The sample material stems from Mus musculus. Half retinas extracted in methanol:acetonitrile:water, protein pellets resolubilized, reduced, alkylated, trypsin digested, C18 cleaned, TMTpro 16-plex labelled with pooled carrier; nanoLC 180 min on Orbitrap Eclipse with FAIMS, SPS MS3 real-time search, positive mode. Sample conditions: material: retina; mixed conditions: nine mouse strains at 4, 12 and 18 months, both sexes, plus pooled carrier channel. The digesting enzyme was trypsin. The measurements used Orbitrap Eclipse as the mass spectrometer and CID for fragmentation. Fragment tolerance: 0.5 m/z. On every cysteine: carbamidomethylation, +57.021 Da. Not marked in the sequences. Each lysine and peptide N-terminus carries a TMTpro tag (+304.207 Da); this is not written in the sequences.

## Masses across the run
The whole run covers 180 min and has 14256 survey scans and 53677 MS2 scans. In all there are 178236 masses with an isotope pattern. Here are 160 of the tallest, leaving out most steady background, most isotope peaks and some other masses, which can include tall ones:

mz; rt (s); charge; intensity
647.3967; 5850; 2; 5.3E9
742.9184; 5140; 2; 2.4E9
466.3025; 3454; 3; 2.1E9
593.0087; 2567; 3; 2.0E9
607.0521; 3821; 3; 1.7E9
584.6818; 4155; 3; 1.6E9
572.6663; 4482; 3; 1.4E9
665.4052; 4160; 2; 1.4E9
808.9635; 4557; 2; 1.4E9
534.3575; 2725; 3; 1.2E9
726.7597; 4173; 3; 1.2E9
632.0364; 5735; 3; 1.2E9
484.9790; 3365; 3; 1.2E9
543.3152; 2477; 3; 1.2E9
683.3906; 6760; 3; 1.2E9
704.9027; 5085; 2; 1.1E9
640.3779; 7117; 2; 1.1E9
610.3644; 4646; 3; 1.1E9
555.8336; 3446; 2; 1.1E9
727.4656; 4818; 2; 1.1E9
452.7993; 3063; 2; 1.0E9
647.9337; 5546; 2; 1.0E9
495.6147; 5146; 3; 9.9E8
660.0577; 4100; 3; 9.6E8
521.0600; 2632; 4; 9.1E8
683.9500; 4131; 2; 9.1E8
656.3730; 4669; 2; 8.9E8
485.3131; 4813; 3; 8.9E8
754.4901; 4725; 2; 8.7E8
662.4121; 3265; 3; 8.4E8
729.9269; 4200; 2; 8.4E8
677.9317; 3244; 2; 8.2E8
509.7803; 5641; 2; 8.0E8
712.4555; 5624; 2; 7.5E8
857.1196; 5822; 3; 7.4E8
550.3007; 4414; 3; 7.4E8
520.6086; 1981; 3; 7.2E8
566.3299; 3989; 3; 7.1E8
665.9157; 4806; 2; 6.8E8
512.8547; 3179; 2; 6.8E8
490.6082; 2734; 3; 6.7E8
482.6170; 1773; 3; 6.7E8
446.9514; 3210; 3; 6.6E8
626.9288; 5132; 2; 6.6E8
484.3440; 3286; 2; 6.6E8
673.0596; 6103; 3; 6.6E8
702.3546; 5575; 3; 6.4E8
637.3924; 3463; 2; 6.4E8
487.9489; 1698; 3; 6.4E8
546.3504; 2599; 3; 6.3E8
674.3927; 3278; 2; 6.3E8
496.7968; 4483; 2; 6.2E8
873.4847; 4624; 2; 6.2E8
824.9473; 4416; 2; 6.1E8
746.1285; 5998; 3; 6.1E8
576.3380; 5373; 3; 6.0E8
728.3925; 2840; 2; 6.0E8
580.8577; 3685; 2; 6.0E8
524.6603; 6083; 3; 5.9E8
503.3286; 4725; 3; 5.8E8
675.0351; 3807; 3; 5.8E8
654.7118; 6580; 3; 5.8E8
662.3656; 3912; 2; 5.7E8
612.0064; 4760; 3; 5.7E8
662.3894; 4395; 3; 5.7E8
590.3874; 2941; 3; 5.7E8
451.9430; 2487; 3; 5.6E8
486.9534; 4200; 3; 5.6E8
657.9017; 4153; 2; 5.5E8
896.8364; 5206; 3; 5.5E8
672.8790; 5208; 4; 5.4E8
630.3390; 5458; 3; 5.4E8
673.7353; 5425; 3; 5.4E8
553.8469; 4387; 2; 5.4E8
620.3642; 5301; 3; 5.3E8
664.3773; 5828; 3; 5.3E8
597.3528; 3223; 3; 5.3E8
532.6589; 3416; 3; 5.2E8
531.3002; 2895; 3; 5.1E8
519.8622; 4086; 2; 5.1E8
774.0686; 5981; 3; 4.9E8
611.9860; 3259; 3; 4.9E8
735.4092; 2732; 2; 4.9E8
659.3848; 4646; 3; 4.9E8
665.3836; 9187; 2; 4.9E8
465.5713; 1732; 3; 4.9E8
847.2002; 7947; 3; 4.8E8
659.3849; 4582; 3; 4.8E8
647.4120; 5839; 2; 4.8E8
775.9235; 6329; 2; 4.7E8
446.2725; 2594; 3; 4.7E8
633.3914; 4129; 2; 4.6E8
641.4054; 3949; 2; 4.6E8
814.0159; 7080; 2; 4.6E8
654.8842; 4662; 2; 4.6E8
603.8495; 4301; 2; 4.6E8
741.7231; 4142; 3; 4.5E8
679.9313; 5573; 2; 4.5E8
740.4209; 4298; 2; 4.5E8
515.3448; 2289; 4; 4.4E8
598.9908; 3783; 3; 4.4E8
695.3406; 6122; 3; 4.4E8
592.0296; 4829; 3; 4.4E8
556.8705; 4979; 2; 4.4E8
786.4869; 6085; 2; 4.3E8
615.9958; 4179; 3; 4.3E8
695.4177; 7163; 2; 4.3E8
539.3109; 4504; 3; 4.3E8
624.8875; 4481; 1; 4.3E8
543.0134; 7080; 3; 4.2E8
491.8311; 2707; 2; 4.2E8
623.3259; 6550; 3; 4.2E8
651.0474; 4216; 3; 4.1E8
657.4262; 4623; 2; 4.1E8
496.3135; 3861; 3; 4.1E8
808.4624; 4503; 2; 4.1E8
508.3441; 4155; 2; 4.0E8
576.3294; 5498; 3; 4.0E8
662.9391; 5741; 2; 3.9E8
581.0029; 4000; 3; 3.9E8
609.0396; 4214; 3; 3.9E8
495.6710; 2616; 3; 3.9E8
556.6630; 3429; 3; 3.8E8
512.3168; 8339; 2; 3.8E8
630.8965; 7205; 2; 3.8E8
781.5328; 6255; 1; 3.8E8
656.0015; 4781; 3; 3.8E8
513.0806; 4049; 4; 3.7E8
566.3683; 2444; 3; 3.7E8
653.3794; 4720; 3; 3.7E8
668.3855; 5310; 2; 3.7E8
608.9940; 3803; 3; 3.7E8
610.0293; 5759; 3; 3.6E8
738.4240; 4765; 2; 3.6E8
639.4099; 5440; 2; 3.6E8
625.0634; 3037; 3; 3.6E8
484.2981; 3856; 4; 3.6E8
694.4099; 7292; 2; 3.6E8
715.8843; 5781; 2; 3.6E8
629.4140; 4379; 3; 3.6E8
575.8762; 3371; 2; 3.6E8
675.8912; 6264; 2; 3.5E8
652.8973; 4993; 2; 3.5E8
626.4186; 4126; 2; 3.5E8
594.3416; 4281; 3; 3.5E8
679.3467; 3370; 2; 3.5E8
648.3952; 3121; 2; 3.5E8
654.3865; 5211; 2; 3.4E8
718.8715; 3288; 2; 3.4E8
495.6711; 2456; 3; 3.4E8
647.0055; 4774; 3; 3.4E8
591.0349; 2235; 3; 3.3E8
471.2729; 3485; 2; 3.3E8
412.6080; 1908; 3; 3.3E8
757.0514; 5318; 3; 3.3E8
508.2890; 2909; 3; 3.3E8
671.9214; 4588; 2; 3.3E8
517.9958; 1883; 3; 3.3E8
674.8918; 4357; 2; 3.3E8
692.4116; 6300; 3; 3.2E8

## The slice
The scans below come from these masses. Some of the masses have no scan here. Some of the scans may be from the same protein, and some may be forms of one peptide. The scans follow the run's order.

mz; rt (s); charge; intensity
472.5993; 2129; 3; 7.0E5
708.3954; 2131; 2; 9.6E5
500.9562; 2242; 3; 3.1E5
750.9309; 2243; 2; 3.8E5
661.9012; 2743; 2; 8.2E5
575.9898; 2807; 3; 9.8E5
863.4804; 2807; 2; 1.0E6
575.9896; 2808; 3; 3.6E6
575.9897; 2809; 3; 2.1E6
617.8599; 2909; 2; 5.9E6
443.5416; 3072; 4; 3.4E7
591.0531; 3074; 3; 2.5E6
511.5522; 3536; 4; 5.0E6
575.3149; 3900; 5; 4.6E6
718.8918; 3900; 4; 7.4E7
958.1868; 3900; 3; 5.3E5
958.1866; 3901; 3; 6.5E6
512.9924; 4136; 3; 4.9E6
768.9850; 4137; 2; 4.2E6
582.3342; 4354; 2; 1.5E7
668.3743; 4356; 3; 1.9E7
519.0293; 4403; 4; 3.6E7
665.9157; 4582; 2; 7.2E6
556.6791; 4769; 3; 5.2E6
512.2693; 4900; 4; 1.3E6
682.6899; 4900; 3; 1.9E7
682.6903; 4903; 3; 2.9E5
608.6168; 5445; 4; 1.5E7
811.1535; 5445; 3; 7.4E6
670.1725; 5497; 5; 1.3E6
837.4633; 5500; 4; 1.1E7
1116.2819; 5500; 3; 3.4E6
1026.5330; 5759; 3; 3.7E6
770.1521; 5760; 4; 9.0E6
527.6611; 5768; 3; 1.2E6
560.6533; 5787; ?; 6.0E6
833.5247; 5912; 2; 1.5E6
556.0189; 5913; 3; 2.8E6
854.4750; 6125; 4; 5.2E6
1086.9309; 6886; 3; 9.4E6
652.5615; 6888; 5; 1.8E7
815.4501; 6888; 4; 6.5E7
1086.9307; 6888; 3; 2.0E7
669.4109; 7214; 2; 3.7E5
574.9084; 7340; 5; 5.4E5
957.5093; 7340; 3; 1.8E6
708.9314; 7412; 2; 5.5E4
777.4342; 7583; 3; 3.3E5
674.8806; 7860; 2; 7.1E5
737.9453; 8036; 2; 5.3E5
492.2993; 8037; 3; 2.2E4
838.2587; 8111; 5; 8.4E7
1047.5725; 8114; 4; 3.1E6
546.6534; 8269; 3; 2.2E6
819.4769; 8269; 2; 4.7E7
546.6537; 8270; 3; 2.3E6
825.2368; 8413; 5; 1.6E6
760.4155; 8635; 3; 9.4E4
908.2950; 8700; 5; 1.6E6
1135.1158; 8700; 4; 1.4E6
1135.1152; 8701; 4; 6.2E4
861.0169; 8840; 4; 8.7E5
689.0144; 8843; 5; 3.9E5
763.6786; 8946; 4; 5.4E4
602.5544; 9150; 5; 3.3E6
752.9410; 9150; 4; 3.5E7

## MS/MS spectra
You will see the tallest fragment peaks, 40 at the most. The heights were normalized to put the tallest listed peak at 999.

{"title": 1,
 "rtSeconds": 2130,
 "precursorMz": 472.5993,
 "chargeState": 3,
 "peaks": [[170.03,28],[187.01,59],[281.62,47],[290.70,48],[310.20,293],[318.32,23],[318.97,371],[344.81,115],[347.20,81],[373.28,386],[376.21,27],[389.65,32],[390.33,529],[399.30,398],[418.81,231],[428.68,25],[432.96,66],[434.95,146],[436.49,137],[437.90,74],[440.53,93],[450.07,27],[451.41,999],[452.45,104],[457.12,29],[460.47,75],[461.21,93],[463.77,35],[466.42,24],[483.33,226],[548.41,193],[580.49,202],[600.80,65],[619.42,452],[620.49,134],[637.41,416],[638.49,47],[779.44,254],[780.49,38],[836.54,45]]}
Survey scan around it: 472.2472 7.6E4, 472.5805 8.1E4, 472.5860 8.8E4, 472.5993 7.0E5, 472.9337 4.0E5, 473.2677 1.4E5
Best hit: M(ox)QAQGEK
Match confidence: firm
Protein: Solute carrier family 25 (mitochondrial carrier; phosphate carrier), member 23 (Slc25a23, F7BBH5)
Ions assigned: 390.33 is b4^2, 418.81 is y5^2 or b5^2, 451.41 is y1, 580.49 is y2 or b2, 619.42 is y3-18, 620.49 is y3-18 13C, 637.41 is y3, 638.49 is y3 13C, 779.44 is b4, 780.49 is b4 13C

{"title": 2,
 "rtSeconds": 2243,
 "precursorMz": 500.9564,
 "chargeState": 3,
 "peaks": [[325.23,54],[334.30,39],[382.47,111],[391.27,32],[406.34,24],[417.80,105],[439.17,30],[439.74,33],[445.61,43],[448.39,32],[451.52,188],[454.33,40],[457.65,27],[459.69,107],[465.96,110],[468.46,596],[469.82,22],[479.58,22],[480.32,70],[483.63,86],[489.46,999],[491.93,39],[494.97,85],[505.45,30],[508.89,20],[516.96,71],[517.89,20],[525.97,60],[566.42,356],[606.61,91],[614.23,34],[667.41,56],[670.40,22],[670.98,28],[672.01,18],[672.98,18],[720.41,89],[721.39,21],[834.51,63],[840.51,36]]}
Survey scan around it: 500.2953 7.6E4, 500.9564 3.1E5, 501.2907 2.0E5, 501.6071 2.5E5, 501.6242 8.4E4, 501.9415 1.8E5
Best hit: TVTNNTDK
Match confidence: firm
Protein: S-arrestin (Sag, P20443)
Ions assigned: 334.30 is y3^2, 382.47 is y4-18^2, 391.27 is y4^2, 406.34 is b1, 417.80 is b5^2, 448.39 is y5^2, 451.52 is y1, 468.46 is b6^2, 494.97 is p-18^3, 505.45 is b2, 525.97 is b7^2, 566.42 is y2, 606.61 is b3, 667.41 is y3, 720.41 is b4, 721.39 is b4 13C, 834.51 is b5

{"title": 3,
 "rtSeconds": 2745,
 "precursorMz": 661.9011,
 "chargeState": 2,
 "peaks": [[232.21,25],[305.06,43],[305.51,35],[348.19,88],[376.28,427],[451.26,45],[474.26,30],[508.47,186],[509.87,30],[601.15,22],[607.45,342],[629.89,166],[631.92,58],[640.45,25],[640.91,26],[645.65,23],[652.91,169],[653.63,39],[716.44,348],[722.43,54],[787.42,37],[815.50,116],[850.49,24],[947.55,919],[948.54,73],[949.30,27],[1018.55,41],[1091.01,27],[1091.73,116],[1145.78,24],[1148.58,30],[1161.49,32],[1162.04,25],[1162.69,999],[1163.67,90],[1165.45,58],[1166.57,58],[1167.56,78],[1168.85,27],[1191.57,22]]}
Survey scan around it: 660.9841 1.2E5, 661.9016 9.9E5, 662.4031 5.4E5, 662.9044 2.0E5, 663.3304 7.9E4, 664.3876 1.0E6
Best hit: APQDVGK
Match confidence: firm
Protein: S-arrestin (Sag, P20443)
Ions assigned: 348.19 is a1, 376.28 is b1, 451.26 is y1, 474.26 is y6^2, 508.47 is y2, 607.45 is y3, 652.91 is p-18^2, 716.44 is b4, 722.43 is y4, 787.42 is a5, 815.50 is b5, 850.49 is y5, 947.55 is y6, 948.54 is y6 13C

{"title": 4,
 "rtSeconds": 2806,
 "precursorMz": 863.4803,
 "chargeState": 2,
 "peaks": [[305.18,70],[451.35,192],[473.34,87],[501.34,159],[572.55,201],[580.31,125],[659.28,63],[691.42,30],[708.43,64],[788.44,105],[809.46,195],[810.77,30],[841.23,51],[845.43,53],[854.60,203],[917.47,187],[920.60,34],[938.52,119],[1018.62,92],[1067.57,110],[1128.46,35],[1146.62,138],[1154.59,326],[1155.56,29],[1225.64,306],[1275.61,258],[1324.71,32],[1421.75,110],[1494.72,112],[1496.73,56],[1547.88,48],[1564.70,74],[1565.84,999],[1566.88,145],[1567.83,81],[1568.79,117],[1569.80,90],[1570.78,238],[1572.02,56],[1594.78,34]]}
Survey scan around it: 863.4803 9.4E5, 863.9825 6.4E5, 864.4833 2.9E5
Best hit: PVASEETQEK
Match confidence: firm
Protein: S-arrestin (Sag, P20443)
Ions assigned: 451.35 is y1, 473.34 is a2, 501.34 is b2, 572.55 is b3, 580.31 is y2, 659.28 is b4, 691.42 is y3-17, 708.43 is y3, 788.44 is b5, 809.46 is y4, 854.60 is p-18^2, 917.47 is b6, 920.60 is y5-18, 938.52 is y5, 1018.62 is b7, 1067.57 is y6, 1128.46 is b8-18, 1146.62 is b8, 1154.59 is y7, 1155.56 is y7 13C, 1225.64 is y8, 1275.61 is b9, 1324.71 is y9

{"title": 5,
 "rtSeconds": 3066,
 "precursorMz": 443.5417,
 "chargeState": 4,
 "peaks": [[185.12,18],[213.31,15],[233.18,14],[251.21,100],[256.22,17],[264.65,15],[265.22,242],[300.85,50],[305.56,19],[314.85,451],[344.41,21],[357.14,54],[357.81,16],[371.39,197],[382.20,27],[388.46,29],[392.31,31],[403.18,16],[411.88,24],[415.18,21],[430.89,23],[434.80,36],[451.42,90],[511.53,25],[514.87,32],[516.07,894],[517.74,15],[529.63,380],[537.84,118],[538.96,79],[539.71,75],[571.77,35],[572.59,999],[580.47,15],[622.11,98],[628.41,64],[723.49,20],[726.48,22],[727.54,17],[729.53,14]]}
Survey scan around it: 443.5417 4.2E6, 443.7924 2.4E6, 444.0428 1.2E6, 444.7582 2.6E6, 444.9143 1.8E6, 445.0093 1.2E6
Best hit: SHVIFKK
Match confidence: good
Protein: S-arrestin (Sag, P20443)
Ions assigned: 265.22 is b2^2, 314.85 is b3^2, 371.39 is b4^2, 392.31 is b1, 451.42 is y1, 516.07 is y3^2, 529.63 is b2, 572.59 is y4^2, 622.11 is y5^2, 628.41 is b3, 723.49 is b4-18

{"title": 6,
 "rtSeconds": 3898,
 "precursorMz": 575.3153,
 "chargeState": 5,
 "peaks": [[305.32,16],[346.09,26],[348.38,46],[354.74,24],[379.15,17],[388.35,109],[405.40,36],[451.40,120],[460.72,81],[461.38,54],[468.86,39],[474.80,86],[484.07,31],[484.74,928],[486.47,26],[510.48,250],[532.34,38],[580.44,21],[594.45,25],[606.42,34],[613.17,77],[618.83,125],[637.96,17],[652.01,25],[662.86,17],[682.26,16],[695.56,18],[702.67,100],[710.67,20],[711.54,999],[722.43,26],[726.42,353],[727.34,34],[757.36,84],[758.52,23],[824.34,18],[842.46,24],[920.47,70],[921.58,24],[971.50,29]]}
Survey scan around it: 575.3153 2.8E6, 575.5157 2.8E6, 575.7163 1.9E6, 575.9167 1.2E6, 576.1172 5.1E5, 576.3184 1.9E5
Best hit: SSDYYVKPVASEETQEK
Match confidence: firm
Protein: S-arrestin (Sag, P20443)
Ions assigned: 354.74 is y3^2, 405.40 is y4^2, 451.40 is y1, 460.72 is b5^2 or y5-18^2, 510.48 is b6^2, 580.44 is y2, 594.45 is b3, 618.83 is y11^3, 702.67 is y10-18^2, 711.54 is y10^2, 726.42 is b7^2, 757.36 is b4, 758.52 is b4 13C, 920.47 is b5

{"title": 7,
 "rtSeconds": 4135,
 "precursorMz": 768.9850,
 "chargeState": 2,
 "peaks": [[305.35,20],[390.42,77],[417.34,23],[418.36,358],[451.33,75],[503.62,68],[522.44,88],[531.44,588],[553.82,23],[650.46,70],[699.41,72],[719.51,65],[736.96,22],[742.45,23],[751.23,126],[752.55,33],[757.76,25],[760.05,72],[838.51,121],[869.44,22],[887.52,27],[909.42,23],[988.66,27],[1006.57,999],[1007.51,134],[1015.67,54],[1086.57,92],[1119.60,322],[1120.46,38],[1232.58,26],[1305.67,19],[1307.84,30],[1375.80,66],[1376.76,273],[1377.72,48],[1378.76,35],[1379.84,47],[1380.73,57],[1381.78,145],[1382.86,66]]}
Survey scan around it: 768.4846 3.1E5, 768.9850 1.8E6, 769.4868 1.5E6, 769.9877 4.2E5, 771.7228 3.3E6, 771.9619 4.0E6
Best hit: INEVLAAAK
Match confidence: good
Protein: Centrosomal protein of 152 kDa (Cep152, A2AUM9)
Ions assigned: 390.42 is a1, 418.36 is b1, 451.33 is y1, 503.62 is y7^2, 522.44 is y2, 742.45 is b4-18, 760.05 is p-18^2, 988.66 is y7-17, 1015.67 is b7, 1086.57 is b8, 1119.60 is y8, 1120.46 is y8 13C

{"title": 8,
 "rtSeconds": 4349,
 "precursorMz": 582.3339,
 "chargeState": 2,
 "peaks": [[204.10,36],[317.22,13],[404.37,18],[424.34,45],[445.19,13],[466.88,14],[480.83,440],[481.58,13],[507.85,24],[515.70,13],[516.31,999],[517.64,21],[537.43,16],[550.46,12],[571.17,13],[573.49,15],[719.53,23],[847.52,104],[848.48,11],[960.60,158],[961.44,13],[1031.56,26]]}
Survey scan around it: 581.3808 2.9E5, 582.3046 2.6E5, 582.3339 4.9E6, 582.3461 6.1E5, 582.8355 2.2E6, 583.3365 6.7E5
Best hit: VSVEQIAN
Match confidence: good
Protein: S-arrestin (Sag, P20443)
Ions assigned: 204.10 is y2, 317.22 is y3, 719.53 is b4, 847.52 is b5, 848.48 is b5 13C, 960.60 is b6, 961.44 is b6 13C, 1031.56 is b7

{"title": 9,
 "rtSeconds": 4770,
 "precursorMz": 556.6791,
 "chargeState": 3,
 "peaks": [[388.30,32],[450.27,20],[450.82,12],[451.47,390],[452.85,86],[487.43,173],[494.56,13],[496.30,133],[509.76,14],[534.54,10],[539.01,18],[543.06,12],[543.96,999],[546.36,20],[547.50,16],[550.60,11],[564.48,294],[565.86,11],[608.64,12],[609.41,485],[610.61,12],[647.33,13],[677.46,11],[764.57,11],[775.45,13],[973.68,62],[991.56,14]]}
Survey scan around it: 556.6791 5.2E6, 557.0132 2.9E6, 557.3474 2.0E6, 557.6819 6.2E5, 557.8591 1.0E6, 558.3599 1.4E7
Best hit: TQLQESLLK
Match confidence: firm
Protein: S-arrestin (Sag, P20443)
Ions assigned: 388.30 is b4^2, 451.47 is y1, 452.85 is b5^2, 487.43 is b6-18^2, 496.30 is b6^2, 543.96 is b7-18^2, 564.48 is y2, 609.41 is b8^2, 764.57 is y4, 775.45 is b4, 973.68 is b6-18, 991.56 is b6

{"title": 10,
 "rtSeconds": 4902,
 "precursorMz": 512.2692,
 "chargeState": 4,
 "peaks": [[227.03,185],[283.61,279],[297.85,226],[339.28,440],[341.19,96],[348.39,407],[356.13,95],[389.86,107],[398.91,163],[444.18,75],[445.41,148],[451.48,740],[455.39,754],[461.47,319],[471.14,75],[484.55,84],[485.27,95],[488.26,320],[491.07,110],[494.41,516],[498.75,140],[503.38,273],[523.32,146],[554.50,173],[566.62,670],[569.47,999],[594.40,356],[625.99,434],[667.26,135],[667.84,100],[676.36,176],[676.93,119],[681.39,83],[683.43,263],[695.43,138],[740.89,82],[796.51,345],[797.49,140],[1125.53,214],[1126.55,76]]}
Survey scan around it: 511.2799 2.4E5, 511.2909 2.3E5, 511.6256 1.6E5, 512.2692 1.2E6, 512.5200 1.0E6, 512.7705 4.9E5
Best hit: AFASDITDPEEDK
Match confidence: firm
Protein: S-arrestin (Sag, P20443)
Ions assigned: 297.85 is b3^2, 348.39 is a1 or y3^2, 398.91 is b5^2, 451.48 is y1, 455.39 is b6^2, 461.47 is y5^2, 523.32 is b2, 554.50 is b8-18^2, 566.62 is y2 or a3, 569.47 is y7^2, 594.40 is b3, 625.99 is y8^2, 676.36 is b10^2, 681.39 is b4, 683.43 is y9^2, 695.43 is y3, 740.89 is b11^2, 796.51 is b5, 797.49 is b5 13C, 1125.53 is b8, 1126.55 is b8 13C

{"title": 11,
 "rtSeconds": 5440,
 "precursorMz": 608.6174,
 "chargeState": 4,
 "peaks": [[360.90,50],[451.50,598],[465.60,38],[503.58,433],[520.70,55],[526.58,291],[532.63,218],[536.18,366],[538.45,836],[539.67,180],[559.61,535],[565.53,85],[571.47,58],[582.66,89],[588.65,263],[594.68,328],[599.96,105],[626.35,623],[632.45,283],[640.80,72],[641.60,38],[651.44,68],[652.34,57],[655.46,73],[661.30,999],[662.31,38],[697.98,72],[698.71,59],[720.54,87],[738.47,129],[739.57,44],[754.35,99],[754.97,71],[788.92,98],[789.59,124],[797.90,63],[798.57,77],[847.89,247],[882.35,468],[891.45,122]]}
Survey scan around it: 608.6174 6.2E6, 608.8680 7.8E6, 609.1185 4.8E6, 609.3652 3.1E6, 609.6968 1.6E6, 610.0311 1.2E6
Best hit: MSDKPLNLSVSLSK
Match confidence: firm
Protein: S-arrestin (Sag, P20443)
Ions assigned: 451.50 is y1, 536.18 is b4^2, 538.45 is y2, 651.44 is y3, 697.98 is b7^2, 720.54 is y4-18, 738.47 is y4, 739.57 is y4 13C, 754.35 is b8^2, 847.89 is b10^2, 891.45 is b11^2

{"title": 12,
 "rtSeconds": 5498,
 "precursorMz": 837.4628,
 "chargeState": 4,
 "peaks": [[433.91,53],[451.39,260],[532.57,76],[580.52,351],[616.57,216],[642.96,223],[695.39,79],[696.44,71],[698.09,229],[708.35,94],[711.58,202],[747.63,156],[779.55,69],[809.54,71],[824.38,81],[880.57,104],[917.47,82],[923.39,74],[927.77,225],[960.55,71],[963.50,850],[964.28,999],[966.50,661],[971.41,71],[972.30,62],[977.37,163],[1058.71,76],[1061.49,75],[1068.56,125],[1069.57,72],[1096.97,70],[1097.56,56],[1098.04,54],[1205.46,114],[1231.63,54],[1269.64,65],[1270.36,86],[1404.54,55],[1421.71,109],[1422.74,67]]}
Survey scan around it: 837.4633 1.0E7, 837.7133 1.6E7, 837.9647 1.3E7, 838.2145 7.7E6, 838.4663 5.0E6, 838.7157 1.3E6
Relative to scan 6, this peptide measures about 474.28 Da heavier. Recurring here: scan 6's y1, y2 and y10^2. Shifted by that mass, divided by the ion's charge: that scan's b3 to 1068.56 (b7 here), b4 to 1231.63 (b8 here), b6^2 to 747.63 (b10^2 here), b7^2 to 963.50 (b11^2 here).
Best hit: VVLYSSDYYVKPVASEETQEK
Match confidence: firm
Protein: S-arrestin (Sag, P20443)
Ions assigned: 451.39 is y1, 580.52 is y2, 616.57 is b3 or b8^2, 698.09 is b9^2, 708.35 is y3, 711.58 is y10^2, 747.63 is b10^2, 779.55 is b4, 809.54 is y4, 927.77 is y11^2, 963.50 is b11^2, 977.37 is y12^2, 1058.71 is y13^2, 1061.49 is b13^2, 1068.56 is b7, 1069.57 is b7 13C, 1205.46 is b16^2, 1231.63 is b8, 1269.64 is b17^2, 1421.71 is y10

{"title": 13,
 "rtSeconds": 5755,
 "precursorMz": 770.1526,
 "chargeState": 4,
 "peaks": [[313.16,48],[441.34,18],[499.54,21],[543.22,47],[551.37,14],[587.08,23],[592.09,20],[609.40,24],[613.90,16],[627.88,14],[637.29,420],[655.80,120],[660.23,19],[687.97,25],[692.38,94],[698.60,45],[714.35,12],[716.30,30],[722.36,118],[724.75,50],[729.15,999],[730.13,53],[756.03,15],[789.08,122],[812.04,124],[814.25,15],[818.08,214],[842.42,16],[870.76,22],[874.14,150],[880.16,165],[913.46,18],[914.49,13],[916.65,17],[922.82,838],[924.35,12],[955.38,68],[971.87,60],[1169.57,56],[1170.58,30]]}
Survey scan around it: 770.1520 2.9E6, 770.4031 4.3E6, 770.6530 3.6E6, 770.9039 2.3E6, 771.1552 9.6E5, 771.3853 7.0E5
Best hit: KVQHAPPEMGPQPSAEASWQFF
Match confidence: firm
Protein: S-arrestin (Sag, P20443)
Ions assigned: 313.16 is y2, 587.08 is b5^2, 609.40 is y4-18, 637.29 is b12^3, 698.60 is b14^3, 722.36 is b15^3, 789.08 is b17^3, 812.04 is b18-18^3, 818.08 is b18^3, 874.14 is b19-18^3 or b19-17^3, 880.16 is b19^3, 922.82 is b20^3, 955.38 is b12^2, 1169.57 is y10, 1170.58 is y10 13C

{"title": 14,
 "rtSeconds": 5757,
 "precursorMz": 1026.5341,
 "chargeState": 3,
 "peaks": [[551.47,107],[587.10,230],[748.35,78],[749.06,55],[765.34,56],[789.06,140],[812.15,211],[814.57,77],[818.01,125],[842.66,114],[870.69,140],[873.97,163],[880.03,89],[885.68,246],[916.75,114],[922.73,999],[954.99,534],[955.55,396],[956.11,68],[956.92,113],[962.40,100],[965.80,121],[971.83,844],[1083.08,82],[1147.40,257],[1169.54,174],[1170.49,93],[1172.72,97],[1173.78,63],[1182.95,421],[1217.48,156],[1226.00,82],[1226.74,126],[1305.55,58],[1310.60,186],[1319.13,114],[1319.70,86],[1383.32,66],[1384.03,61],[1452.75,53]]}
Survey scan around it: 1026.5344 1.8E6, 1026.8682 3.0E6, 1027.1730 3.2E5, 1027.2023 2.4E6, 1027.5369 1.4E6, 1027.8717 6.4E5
The same neutral mass as scan 13, at another charge and at about the same time. Shared peaks include that scan's b5^2, b12^2, b17^3, b18^3, b19^3, b20^3 and y10.
Best hit: KVQHAPPEMGPQPSAEASWQFF
Match confidence: firm
Protein: S-arrestin (Sag, P20443)
Ions assigned: 551.47 is b4^2, 587.10 is b5^2, 748.35 is b8^2, 765.34 is b16^3, 789.06 is b17^3, 818.01 is b18^3, 842.66 is b10^2, 880.03 is b19^3, 922.73 is b20^3, 954.99 is b12^2, 971.83 is b21^3, 1083.08 is b15^2, 1147.40 is b16^2, 1169.54 is y10, 1170.49 is y10 13C, 1172.72 is b5, 1173.78 is b5 13C, 1182.95 is b17^2, 1226.00 is b18^2, 1319.13 is b19^2, 1383.32 is b20^2

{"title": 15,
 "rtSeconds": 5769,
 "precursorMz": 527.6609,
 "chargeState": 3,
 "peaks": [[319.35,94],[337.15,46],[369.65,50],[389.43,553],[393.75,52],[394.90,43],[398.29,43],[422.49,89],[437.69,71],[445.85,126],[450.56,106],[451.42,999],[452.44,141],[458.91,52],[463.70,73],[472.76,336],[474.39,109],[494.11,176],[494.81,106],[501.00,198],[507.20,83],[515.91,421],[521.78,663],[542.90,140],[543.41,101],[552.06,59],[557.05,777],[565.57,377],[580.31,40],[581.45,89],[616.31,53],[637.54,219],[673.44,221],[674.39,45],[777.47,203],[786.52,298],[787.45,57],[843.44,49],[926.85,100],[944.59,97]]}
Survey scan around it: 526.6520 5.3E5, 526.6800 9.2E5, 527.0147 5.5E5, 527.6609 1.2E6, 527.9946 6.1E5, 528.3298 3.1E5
Best hit: PTLGLGTWK
Match confidence: firm
Protein: Aldo-keto reductase family 1 member B1 (Akr1b1, P45376)
Ions assigned: 319.35 is y2^2, 337.15 is b4^2, 369.65 is y3^2, 389.43 is y4-18^2, 393.75 is b5^2, 398.29 is y4^2, 422.49 is b6^2, 445.85 is y5-18^2, 451.42 is y1, 452.44 is y1 13C, 463.70 is b7-18^2, 472.76 is b7^2, 474.39 is y6-18^2, 521.78 is p-18^3, 557.05 is b8-18^2, 565.57 is b8^2, 581.45 is y8-18^2, 616.31 is b3, 637.54 is y2, 673.44 is b4, 674.39 is b4 13C, 777.47 is y4-18, 786.52 is b5, 787.45 is b5 13C, 843.44 is b6, 944.59 is b7

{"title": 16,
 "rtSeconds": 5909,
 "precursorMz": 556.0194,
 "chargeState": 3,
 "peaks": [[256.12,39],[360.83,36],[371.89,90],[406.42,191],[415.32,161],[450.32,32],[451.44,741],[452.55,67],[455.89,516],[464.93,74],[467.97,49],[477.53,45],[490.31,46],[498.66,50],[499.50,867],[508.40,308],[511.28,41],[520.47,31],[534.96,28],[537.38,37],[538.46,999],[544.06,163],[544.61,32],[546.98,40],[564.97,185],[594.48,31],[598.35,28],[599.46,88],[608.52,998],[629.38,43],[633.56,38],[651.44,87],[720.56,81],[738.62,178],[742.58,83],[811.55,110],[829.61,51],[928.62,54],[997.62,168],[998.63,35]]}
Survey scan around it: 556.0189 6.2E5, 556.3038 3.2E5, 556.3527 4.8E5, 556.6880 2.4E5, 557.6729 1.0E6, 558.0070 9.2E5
Compared with scan 11, the neutral mass is about 765.40 Da lighter. The peaks in common include that scan's y1, y2, y3 and y4. Moved by the same mass, divided by the ion's charge: scan 11's b8^2 to 371.89 (b4^2 here), b10^2 to 464.93 (b6^2 here), b11^2 to 508.40 (b7^2 here).
Best hit: PLNLSVSLSK
Match confidence: firm
Protein: S-arrestin (Sag, P20443)
Ions assigned: 371.89 is b4^2, 406.42 is b5-18^2, 415.32 is b5^2, 451.44 is y1, 452.55 is y1 13C, 455.89 is b6-18^2, 464.93 is b6^2, 499.50 is b7-18^2, 508.40 is b7^2, 520.47 is y2-18, 538.46 is y2, 564.97 is b8^2, 599.46 is b9-18^2, 608.52 is b9^2, 629.38 is b3, 651.44 is y3, 720.56 is y4-18, 738.62 is y4, 742.58 is b4, 811.55 is b5-18, 829.61 is b5, 928.62 is b6, 997.62 is b7-18

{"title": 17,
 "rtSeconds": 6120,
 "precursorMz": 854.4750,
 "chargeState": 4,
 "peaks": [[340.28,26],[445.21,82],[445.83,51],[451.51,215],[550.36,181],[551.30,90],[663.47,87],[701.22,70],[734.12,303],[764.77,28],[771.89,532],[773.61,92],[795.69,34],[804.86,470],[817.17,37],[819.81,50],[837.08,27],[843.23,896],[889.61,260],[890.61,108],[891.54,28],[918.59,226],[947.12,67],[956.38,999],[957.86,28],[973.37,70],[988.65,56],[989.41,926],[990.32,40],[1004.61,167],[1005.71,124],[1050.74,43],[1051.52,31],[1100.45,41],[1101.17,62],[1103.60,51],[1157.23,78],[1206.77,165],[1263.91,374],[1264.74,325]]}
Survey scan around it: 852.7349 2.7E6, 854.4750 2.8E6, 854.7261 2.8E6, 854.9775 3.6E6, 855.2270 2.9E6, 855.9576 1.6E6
Best hit: RDYVDHVSQVEPVDGVVLVDPELVK
Match confidence: firm
Protein: S-arrestin (Sag, P20443)
Ions assigned: 445.21 is y5^2, 451.51 is y1, 550.36 is y2, 663.47 is y3, 734.12 is b17^3, 771.89 is b18^3, 804.86 is b19^3, 817.17 is b11^2, 843.23 is y13^2 or b20^3, 889.61 is y5, 890.61 is y5 13C, 918.59 is b22^3, 956.38 is y15^2, 1004.61 is y6, 1005.71 is y6 13C, 1050.74 is b16^2, 1103.60 is y7, 1263.91 is b20^2

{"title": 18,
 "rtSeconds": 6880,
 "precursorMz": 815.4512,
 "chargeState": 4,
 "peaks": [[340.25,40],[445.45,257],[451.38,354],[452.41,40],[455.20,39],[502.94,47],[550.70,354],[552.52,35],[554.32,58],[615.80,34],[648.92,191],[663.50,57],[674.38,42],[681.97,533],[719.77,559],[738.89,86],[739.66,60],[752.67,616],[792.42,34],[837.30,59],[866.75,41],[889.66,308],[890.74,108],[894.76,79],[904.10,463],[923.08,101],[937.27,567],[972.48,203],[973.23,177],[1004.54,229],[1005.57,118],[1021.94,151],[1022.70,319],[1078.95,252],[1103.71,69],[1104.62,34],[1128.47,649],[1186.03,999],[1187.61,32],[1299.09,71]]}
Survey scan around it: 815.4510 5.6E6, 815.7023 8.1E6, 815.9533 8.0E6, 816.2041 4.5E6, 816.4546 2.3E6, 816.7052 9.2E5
Against scan 17, this peptide measures about 156.10 Da lighter. Recurring here: that scan's y1, y2, y3, y5, y5^2, y6 and y7. Shifted by that mass, divided by the ion's charge: scan 17's b11^2 to 738.89 (b10^2 here), b16^2 to 972.48 (b15^2 here), b20^2 to 1186.03 (b19^2 here).
Best hit: DYVDHVSQVEPVDGVVLVDPELVK
Match confidence: firm
Protein: S-arrestin (Sag, P20443)
Ions assigned: 445.45 is y5^2, 451.38 is y1, 452.41 is y1 13C, 502.94 is y6^2, 550.70 is y2, 552.52 is y7^2, 663.50 is y3, 674.38 is b9^2, 738.89 is b10^2, 792.42 is y4, 837.30 is b12^2, 889.66 is y5, 890.74 is y5 13C, 894.76 is b13^2, 923.08 is b14^2, 972.48 is b15^2, 1004.54 is y6, 1005.57 is y6 13C, 1021.94 is b16^2, 1078.95 is b17^2, 1103.71 is y7, 1104.62 is y7 13C, 1128.47 is b18^2, 1186.03 is b19^2

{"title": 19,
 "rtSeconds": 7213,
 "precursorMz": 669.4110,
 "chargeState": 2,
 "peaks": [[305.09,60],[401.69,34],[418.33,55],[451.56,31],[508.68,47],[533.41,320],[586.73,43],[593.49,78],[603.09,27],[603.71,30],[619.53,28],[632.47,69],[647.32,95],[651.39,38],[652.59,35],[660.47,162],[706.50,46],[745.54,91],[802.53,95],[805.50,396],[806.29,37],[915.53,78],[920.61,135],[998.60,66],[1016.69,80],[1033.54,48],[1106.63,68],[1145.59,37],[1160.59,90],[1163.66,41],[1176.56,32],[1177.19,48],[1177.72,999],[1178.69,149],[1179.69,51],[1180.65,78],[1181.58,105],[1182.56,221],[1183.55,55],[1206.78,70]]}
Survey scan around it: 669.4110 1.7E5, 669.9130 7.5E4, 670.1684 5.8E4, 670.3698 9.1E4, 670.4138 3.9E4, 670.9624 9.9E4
Best hit: LDVLGLTFR
Match confidence: firm
Protein: Beta-arrestin-1 (Arrb1, Q8BWG8) (or a close relative)
Ions assigned: 418.33 is b1, 533.41 is b2, 593.49 is y5, 632.47 is b3, 660.47 is p-18^2, 706.50 is y6, 745.54 is b4, 802.53 is b5, 805.50 is y7, 915.53 is b6, 920.61 is y8, 998.60 is b7-18, 1016.69 is b7, 1163.66 is b8

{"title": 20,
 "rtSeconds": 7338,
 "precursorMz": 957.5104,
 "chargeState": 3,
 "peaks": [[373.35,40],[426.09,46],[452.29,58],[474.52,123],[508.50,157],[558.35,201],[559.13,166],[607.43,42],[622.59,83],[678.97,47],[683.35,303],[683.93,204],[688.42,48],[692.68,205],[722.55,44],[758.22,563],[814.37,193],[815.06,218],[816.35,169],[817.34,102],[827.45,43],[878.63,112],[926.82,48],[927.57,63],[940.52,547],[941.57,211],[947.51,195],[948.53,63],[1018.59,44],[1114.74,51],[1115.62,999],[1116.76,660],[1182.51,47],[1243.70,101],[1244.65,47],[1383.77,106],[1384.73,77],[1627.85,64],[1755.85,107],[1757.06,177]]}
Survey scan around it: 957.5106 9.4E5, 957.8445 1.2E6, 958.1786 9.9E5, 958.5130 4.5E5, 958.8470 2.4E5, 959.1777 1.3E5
Compared with scan 3, the neutral mass is about 1547.72 Da heavier. The peaks in common include that scan's y2, y3, y4, y6 and y6^2.
Best hit: FPDYLPCSVMLQPAPQDVGK
Match confidence: firm
Protein: S-arrestin (Sag, P20443)
Ions assigned: 426.09 is y5^2, 452.29 is b1, 474.52 is y6^2, 508.50 is y2, 558.35 is y8^2, 607.43 is y3, 622.59 is y9^2, 678.97 is y10^2, 692.68 is b9^2, 722.55 is y4, 758.22 is b10^2, 814.37 is b11^2, 827.45 is b4, 878.63 is b12^2, 940.52 is b5, 941.57 is b5 13C, 947.51 is y6, 948.53 is y6 13C, 1018.59 is y7, 1115.62 is y8, 1116.76 is y8 13C, 1243.70 is y9, 1244.65 is y9 13C, 1383.77 is b9, 1384.73 is b9 13C, 1627.85 is b11, 1755.85 is b12

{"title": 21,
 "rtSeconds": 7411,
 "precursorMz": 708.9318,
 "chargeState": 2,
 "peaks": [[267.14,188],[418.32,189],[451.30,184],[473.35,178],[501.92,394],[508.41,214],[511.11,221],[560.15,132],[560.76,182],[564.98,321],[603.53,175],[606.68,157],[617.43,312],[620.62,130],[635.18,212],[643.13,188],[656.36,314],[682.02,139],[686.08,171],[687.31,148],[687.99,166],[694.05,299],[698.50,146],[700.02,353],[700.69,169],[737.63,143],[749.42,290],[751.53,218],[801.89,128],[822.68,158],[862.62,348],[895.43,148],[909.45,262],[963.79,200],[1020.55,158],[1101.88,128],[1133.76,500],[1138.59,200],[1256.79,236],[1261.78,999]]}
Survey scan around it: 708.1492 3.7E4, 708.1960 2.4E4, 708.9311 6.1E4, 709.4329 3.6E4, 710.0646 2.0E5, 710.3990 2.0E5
Best hit: LFIALTGLQH
Match confidence: firm
Protein: Complex I assembly factor ACAD9, mitochondrial (Acad9, Q8JZN5)
Ions assigned: 267.14 is y2-17, 418.32 is b1, 700.02 is p-18^2, 749.42 is b4, 862.62 is b5, 1020.55 is b7, 1133.76 is b8, 1261.78 is b9

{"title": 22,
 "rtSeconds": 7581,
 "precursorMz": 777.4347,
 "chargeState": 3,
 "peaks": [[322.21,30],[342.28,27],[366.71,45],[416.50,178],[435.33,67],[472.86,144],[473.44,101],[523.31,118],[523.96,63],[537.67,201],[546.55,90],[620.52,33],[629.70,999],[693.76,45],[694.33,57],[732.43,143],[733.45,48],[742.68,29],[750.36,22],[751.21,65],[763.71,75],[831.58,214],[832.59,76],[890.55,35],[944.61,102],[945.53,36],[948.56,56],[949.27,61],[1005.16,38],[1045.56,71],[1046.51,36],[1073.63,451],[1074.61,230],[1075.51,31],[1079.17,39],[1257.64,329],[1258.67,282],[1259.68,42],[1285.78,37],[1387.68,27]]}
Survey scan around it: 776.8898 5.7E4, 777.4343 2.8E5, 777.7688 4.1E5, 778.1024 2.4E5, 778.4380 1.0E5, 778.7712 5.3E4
Best hit: QIWVLEPDPGQGTAVLFR
Match confidence: firm
Protein: Fascin-2 (Fscn2, Q32M02)
Ions assigned: 322.21 is y2, 416.50 is b4^2, 435.33 is y3, 472.86 is b5^2, 523.31 is y10^2, 537.67 is b6^2, 546.55 is b2, 620.52 is y12-18^2, 629.70 is y12^2, 694.33 is y13^2, 732.43 is b3, 733.45 is b3 13C, 750.36 is y14^2, 831.58 is b4, 832.59 is b4 13C, 944.61 is b5, 945.53 is b5 13C, 948.56 is y9, 1005.16 is b16^2, 1045.56 is y10, 1046.51 is y10 13C, 1073.63 is b6, 1074.61 is b6 13C, 1257.64 is y12, 1258.67 is y12 13C, 1285.78 is b8

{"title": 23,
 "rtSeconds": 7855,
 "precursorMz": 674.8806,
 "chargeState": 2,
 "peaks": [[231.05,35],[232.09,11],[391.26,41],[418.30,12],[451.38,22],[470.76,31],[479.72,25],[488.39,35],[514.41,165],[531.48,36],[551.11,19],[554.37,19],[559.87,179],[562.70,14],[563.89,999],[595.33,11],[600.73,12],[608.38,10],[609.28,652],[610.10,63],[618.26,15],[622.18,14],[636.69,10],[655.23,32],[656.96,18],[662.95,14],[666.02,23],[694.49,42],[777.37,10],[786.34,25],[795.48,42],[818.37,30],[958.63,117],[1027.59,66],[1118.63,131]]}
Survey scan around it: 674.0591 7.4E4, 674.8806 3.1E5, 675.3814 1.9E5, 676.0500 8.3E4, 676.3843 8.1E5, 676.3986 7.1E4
Best hit: LLYTYCVI
Match confidence: good
Protein: General transcription factor IIIC, polypeptide 3 (Gtf3c3, Q3TMP1)
Ions assigned: 231.05 is y2, 391.26 is y3, 514.41 is b2-17, 531.48 is b2, 655.23 is y5, 666.02 is p-18^2, 694.49 is b3, 795.48 is b4, 818.37 is y6, 958.63 is b5, 1118.63 is b6

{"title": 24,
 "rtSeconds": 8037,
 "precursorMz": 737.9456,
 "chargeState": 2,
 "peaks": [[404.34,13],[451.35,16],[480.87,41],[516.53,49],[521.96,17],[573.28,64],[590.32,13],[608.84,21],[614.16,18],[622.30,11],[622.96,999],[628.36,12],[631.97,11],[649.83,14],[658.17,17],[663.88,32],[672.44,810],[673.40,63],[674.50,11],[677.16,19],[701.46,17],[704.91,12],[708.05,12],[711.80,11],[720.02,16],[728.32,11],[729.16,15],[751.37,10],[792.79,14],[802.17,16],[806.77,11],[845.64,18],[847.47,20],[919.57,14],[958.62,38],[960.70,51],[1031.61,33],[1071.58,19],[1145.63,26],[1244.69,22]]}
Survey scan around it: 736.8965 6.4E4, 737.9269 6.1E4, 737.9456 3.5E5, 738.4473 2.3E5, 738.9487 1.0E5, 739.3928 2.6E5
Best hit: VSVEQIANVVL
Match confidence: good
Protein: S-arrestin (Sag, P20443)
Ions assigned: 960.70 is b6, 1031.61 is b7, 1145.63 is b8, 1244.69 is b9

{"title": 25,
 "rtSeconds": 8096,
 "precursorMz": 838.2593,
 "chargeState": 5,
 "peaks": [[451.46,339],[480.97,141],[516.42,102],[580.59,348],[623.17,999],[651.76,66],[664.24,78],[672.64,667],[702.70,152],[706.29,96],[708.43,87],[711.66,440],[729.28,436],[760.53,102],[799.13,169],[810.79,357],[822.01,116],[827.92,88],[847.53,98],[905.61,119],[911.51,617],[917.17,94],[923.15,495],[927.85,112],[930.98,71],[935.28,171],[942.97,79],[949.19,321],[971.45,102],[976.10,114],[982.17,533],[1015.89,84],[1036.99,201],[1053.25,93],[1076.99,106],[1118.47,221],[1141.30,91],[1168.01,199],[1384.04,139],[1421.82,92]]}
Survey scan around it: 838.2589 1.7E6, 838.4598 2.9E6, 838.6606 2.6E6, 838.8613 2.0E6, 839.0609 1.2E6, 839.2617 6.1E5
Against scan 12, this peptide measures about 840.44 Da heavier. Recurring here: that scan's y1, y2, y3, y10, y10^2 and y11^2. Shifted by that mass, divided by the ion's charge: scan 12's b9^2 to 1118.47 (b17^2 here), b10^2 to 1168.01 (b18^2 here), b11^2 to 1384.04 (b19^2 here).
Best hit: VSVEQIANVVLYSSDYYVKPVASEETQEK
Match confidence: firm
Protein: S-arrestin (Sag, P20443)
Ions assigned: 451.46 is y1, 480.97 is b6^2, 516.42 is b7^2, 580.59 is y2, 672.64 is b10^2, 708.43 is y3, 711.66 is y10^2, 760.53 is y14^3, 799.13 is y15^3, 827.92 is y16^3, 847.53 is b5, 911.51 is y18^3, 927.85 is y11^2, 942.97 is y19-18^3, 949.19 is y19^3, 982.17 is y20^3, 1036.99 is b16^2, 1053.25 is y22^3, 1076.99 is y23^3, 1118.47 is b17^2, 1168.01 is b18^2, 1384.04 is b19^2, 1421.82 is y10

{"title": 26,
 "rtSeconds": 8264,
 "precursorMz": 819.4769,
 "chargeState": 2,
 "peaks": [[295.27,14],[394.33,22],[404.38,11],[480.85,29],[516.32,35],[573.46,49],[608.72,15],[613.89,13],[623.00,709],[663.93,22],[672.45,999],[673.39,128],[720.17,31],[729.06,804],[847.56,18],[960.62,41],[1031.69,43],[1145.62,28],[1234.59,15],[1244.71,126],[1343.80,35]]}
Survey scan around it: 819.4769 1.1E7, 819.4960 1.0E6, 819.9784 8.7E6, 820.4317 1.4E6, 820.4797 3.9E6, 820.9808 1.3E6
Against scan 24, this peptide measures about 163.06 Da heavier. Recurring here: that scan's b6, b7, b8 and b9.
Best hit: VSVEQIANVVLY
Match confidence: good
Protein: S-arrestin (Sag, P20443)
Ions assigned: 295.27 is y2, 394.33 is y3, 404.38 is b1, 573.46 is b3-17, 847.56 is b5, 960.62 is b6, 1031.69 is b7, 1145.62 is b8, 1244.71 is b9, 1343.80 is b10

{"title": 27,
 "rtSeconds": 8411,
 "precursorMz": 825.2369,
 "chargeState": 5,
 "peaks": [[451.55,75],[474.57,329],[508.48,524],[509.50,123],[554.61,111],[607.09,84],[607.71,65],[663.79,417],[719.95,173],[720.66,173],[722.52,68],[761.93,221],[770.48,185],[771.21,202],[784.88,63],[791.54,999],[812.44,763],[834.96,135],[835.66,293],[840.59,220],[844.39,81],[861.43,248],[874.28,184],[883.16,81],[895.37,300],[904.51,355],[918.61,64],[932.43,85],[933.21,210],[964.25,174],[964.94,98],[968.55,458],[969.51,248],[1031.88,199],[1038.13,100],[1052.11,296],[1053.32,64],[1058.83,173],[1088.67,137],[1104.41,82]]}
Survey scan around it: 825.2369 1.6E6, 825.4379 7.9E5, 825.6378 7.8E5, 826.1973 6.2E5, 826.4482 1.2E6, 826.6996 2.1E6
Best hit: LGDNTYPFLLTFPDYLPCSVM(ox)LQPAPQDVGK at M+1
Match confidence: speculative
Alternatives: LGDNTYPFLLTFPDYLPCSVMLQP(ox)APQDVGK at M+1 (speculative); LGDNTYPFLLTFPDYLP(ox)CSVMLQPAPQDVGK at M+1 (speculative)
Protein: S-arrestin (Sag, P20443), if the peptide is right
Ions assigned, assuming the first: 451.55 is y1, 474.57 is y6^2, 508.48 is y2, 509.50 is y2 13C, 722.52 is y4, 968.55 is b6, 969.51 is b6 13C, 1031.88 is b15^2

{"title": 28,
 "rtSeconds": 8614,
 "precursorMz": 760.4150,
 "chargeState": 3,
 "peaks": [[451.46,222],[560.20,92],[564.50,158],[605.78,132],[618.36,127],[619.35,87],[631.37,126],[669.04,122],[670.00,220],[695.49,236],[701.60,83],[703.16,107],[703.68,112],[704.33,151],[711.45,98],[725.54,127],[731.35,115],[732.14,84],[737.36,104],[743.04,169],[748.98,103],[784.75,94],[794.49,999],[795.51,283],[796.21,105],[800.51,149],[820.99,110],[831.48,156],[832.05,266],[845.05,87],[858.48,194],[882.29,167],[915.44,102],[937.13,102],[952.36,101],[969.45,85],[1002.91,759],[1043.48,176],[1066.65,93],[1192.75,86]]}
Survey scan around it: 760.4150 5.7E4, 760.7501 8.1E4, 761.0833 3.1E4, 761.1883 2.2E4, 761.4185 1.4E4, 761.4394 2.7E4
Best hit: VQVYPPVGAM(ox)SVLTQLQE
Match confidence: fair
Alternatives: VQVYP(ox)PVGAMSVLTQLQE (speculative); VQVYPP(ox)VGAMSVLTQLQE (speculative)
Protein: S-arrestin (Sag, P20443)
Ions assigned, assuming the first: 618.36 is y5, 631.37 is b3, 725.54 is b11^2, 731.35 is y6, 794.49 is b4, 795.51 is b4 13C, 831.48 is b13^2, 882.29 is b14^2, 937.13 is b15-18^2, 1002.91 is b16^2, 1066.65 is b17^2, 1192.75 is y11

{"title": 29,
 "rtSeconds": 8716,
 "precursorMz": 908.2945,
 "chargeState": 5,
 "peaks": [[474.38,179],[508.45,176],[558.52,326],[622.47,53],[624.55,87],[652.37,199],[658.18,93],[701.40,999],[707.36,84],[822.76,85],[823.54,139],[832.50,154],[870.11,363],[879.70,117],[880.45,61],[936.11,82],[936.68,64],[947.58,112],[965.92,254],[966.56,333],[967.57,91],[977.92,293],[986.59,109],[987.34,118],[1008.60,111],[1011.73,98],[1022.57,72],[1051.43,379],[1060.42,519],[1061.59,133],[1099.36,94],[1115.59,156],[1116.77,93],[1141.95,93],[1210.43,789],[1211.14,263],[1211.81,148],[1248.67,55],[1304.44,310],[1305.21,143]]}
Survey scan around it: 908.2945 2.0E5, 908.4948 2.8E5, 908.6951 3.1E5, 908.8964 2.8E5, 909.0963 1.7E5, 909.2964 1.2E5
Against scan 20, the neutral mass is about 1666.93 Da heavier. Shared peaks include that scan's y2, y6, y6^2, y8, y8^2 and y9^2.
Best hit: KLGDNTYPFLLTFPDYLPCSVMLQPAPQDVGK
Match confidence: good
Protein: S-arrestin (Sag, P20443)
Ions assigned: 474.38 is y6^2, 508.45 is y2, 558.52 is y8^2, 622.47 is y9^2, 701.40 is b7^2, 822.76 is a2 or b9^2, 832.50 is y5-18 or b2-18, 879.70 is b10^2 or a3, 936.11 is b11^2, 947.58 is y6, 986.59 is b12^2, 1060.42 is b13^2, 1115.59 is y8, 1116.77 is y8 13C, 1210.43 is y19^2, 1304.44 is b17^2

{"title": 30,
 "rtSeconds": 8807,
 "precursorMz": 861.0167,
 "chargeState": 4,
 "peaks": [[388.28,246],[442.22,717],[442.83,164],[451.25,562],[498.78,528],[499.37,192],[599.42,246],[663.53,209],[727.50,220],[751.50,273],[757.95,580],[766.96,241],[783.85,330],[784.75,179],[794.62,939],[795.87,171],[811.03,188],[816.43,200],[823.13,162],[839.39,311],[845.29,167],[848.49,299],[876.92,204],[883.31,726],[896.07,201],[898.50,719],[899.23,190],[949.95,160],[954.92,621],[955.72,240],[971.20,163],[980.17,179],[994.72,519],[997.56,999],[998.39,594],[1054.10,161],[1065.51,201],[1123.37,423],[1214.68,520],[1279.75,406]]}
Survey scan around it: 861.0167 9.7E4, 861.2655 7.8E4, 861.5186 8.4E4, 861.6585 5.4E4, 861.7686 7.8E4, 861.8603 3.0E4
Best hit: VQVYPPVGAMSVLTQLQESLLKK
Match confidence: firm
Protein: S-arrestin (Sag, P20443)
Ions assigned: 442.22 is y2^2, 451.25 is y1, 498.78 is y3^2, 663.53 is y6^2, 727.50 is y7^2, 757.95 is b12-18^2, 766.96 is b12^2, 794.62 is b4, 883.31 is y19^3 or y2, 898.50 is y10^2, 954.92 is y11^2, 994.72 is b16^2, 1123.37 is b18^2, 1279.75 is b21^2

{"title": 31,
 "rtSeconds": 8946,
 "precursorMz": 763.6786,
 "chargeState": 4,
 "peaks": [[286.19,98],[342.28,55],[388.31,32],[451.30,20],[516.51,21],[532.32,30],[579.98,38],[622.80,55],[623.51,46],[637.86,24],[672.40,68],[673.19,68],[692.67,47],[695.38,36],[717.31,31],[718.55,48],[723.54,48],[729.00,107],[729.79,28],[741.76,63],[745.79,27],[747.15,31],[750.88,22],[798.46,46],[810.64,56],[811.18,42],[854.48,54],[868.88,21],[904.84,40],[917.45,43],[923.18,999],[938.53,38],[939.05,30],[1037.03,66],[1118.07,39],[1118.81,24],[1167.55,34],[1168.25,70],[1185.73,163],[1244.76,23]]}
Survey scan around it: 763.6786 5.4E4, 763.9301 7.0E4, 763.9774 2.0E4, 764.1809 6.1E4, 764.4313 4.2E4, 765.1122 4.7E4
Best hit: VSVEQIANVVLYSSDYYVKPVA
Match confidence: good
Protein: S-arrestin (Sag, P20443)
Ions assigned: 286.19 is y3, 718.55 is y4, 729.00 is b11^2, 798.46 is y11^2, 810.64 is b12^2, 923.18 is b19^3, 1118.07 is b17^2, 1244.76 is b9

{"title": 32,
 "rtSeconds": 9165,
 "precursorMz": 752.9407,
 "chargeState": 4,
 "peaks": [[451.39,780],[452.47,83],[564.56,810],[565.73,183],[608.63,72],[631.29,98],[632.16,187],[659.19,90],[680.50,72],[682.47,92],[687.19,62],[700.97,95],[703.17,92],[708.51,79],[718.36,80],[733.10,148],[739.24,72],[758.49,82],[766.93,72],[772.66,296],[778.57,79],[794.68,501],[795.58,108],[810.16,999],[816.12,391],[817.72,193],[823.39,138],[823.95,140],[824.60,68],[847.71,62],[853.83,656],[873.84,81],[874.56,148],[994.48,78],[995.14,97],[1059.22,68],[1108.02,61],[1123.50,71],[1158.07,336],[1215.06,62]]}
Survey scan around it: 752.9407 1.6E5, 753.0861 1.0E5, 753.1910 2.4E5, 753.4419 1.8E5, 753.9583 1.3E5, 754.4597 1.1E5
Relative to scan 30, the neutral mass is about 432.30 Da lighter. Shared peaks include scan 30's b4, b12^2, b18^2 and y1. Moved by the same mass, divided by the ion's charge: that scan's y10^2 to 682.47 (y9^2 here), y11^2 to 739.24 (y10^2 here).
Best hit: VQVYPPVGAMSVLTQLQESLLK
Match confidence: good
Protein: S-arrestin (Sag, P20443)
Ions assigned: 451.39 is y1, 452.47 is y1 13C, 564.56 is y2, 565.73 is y2 13C, 608.63 is b9^2, 632.16 is y8^2, 682.47 is y9^2, 708.51 is b11-18^2, 739.24 is y10^2, 766.93 is b12^2, 794.68 is b4, 795.58 is b4 13C, 1123.50 is b18^2, 1158.07 is b19-18^2

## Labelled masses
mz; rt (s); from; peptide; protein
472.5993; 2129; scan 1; M(ox)QAQGEK; Slc25a23
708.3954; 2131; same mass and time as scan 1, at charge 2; M(ox)QAQGEK; Slc25a23
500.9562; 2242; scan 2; TVTNNTDK; Sag
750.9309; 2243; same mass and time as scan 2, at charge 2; TVTNNTDK; Sag
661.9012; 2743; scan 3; APQDVGK; Sag
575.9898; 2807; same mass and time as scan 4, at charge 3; PVASEETQEK; Sag
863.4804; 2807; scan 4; PVASEETQEK; Sag
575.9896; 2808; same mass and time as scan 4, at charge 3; PVASEETQEK; Sag
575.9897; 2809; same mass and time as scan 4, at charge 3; PVASEETQEK; Sag
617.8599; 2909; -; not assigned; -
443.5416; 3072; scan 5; SHVIFKK; Sag
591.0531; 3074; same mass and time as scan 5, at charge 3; SHVIFKK; Sag
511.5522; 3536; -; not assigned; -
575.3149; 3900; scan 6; SSDYYVKPVASEETQEK; Sag
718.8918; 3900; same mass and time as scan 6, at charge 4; SSDYYVKPVASEETQEK; Sag
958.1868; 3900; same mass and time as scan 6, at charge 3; SSDYYVKPVASEETQEK; Sag
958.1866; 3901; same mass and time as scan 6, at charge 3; SSDYYVKPVASEETQEK; Sag
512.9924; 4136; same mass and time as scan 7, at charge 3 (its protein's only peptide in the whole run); INEVLAAAK; Cep152 (rests on one peptide)
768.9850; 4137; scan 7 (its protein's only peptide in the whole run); INEVLAAAK; Cep152 (rests on one peptide)
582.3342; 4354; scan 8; VSVEQIAN; Sag
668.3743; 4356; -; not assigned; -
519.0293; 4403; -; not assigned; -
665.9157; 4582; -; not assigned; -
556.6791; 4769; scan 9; TQLQESLLK; Sag
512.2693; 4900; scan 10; AFASDITDPEEDK; Sag
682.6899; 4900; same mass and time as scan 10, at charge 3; AFASDITDPEEDK; Sag
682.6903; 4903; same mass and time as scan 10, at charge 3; AFASDITDPEEDK; Sag
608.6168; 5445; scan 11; MSDKPLNLSVSLSK; Sag
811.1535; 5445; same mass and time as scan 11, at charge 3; MSDKPLNLSVSLSK; Sag
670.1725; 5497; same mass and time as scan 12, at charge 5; VVLYSSDYYVKPVASEETQEK; Sag
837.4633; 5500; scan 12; VVLYSSDYYVKPVASEETQEK; Sag
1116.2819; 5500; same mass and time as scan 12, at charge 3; VVLYSSDYYVKPVASEETQEK; Sag
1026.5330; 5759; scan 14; KVQHAPPEMGPQPSAEASWQFF; Sag
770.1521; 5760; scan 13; KVQHAPPEMGPQPSAEASWQFF; Sag
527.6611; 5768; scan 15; PTLGLGTWK; Akr1b1
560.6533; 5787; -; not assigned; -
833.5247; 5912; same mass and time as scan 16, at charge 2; PLNLSVSLSK; Sag
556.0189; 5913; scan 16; PLNLSVSLSK; Sag
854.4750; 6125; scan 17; RDYVDHVSQVEPVDGVVLVDPELVK; Sag
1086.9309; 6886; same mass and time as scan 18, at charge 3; DYVDHVSQVEPVDGVVLVDPELVK; Sag
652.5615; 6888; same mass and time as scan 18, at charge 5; DYVDHVSQVEPVDGVVLVDPELVK; Sag
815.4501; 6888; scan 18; DYVDHVSQVEPVDGVVLVDPELVK; Sag
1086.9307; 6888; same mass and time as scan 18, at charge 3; DYVDHVSQVEPVDGVVLVDPELVK; Sag
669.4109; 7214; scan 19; LDVLGLTFR; Arrb1 (or a close relative)
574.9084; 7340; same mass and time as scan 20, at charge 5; FPDYLPCSVMLQPAPQDVGK; Sag
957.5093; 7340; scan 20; FPDYLPCSVMLQPAPQDVGK; Sag
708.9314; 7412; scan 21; LFIALTGLQH; Acad9
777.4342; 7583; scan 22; QIWVLEPDPGQGTAVLFR; Fscn2
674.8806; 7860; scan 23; LLYTYCVI; Gtf3c3
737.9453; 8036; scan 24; VSVEQIANVVL; Sag
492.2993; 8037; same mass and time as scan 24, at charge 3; VSVEQIANVVL; Sag
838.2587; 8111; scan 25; VSVEQIANVVLYSSDYYVKPVASEETQEK; Sag
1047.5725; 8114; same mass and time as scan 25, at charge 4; VSVEQIANVVLYSSDYYVKPVASEETQEK; Sag
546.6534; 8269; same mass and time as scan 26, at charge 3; VSVEQIANVVLY; Sag
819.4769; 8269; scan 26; VSVEQIANVVLY; Sag
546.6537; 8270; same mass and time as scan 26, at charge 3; VSVEQIANVVLY; Sag
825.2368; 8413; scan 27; LGDNTYPFLLTFPDYLPCSVM(ox)LQPAPQDVGK at M+1 (only a guess); Sag, if the peptide is right
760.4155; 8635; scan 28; VQVYPPVGAM(ox)SVLTQLQE (site uncertain); Sag
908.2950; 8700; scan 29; KLGDNTYPFLLTFPDYLPCSVMLQPAPQDVGK; Sag
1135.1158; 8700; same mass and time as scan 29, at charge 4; KLGDNTYPFLLTFPDYLPCSVMLQPAPQDVGK; Sag
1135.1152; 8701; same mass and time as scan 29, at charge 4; KLGDNTYPFLLTFPDYLPCSVMLQPAPQDVGK; Sag
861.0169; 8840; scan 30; VQVYPPVGAMSVLTQLQESLLKK; Sag
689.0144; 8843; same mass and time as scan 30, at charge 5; VQVYPPVGAMSVLTQLQESLLKK; Sag
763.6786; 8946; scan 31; VSVEQIANVVLYSSDYYVKPVA; Sag
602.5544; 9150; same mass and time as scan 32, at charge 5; VQVYPPVGAMSVLTQLQESLLK; Sag
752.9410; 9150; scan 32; VQVYPPVGAMSVLTQLQESLLK; Sag

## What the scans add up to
- Scans 2, 3, 4, 5, 6, 8, 9, 10, 11, 12, 13, 14, 16, 17, 18, 20, 24, 25, 26, 28, 29, 30, 31 and 32: 23 peptides of S-arrestin (Sag, P20443). These scans cover residues 10-16, 30-54, 89-142, 152-164, 177-212, 226-233 and 240-268 of its 403 residues. Scan 27 may belong here too.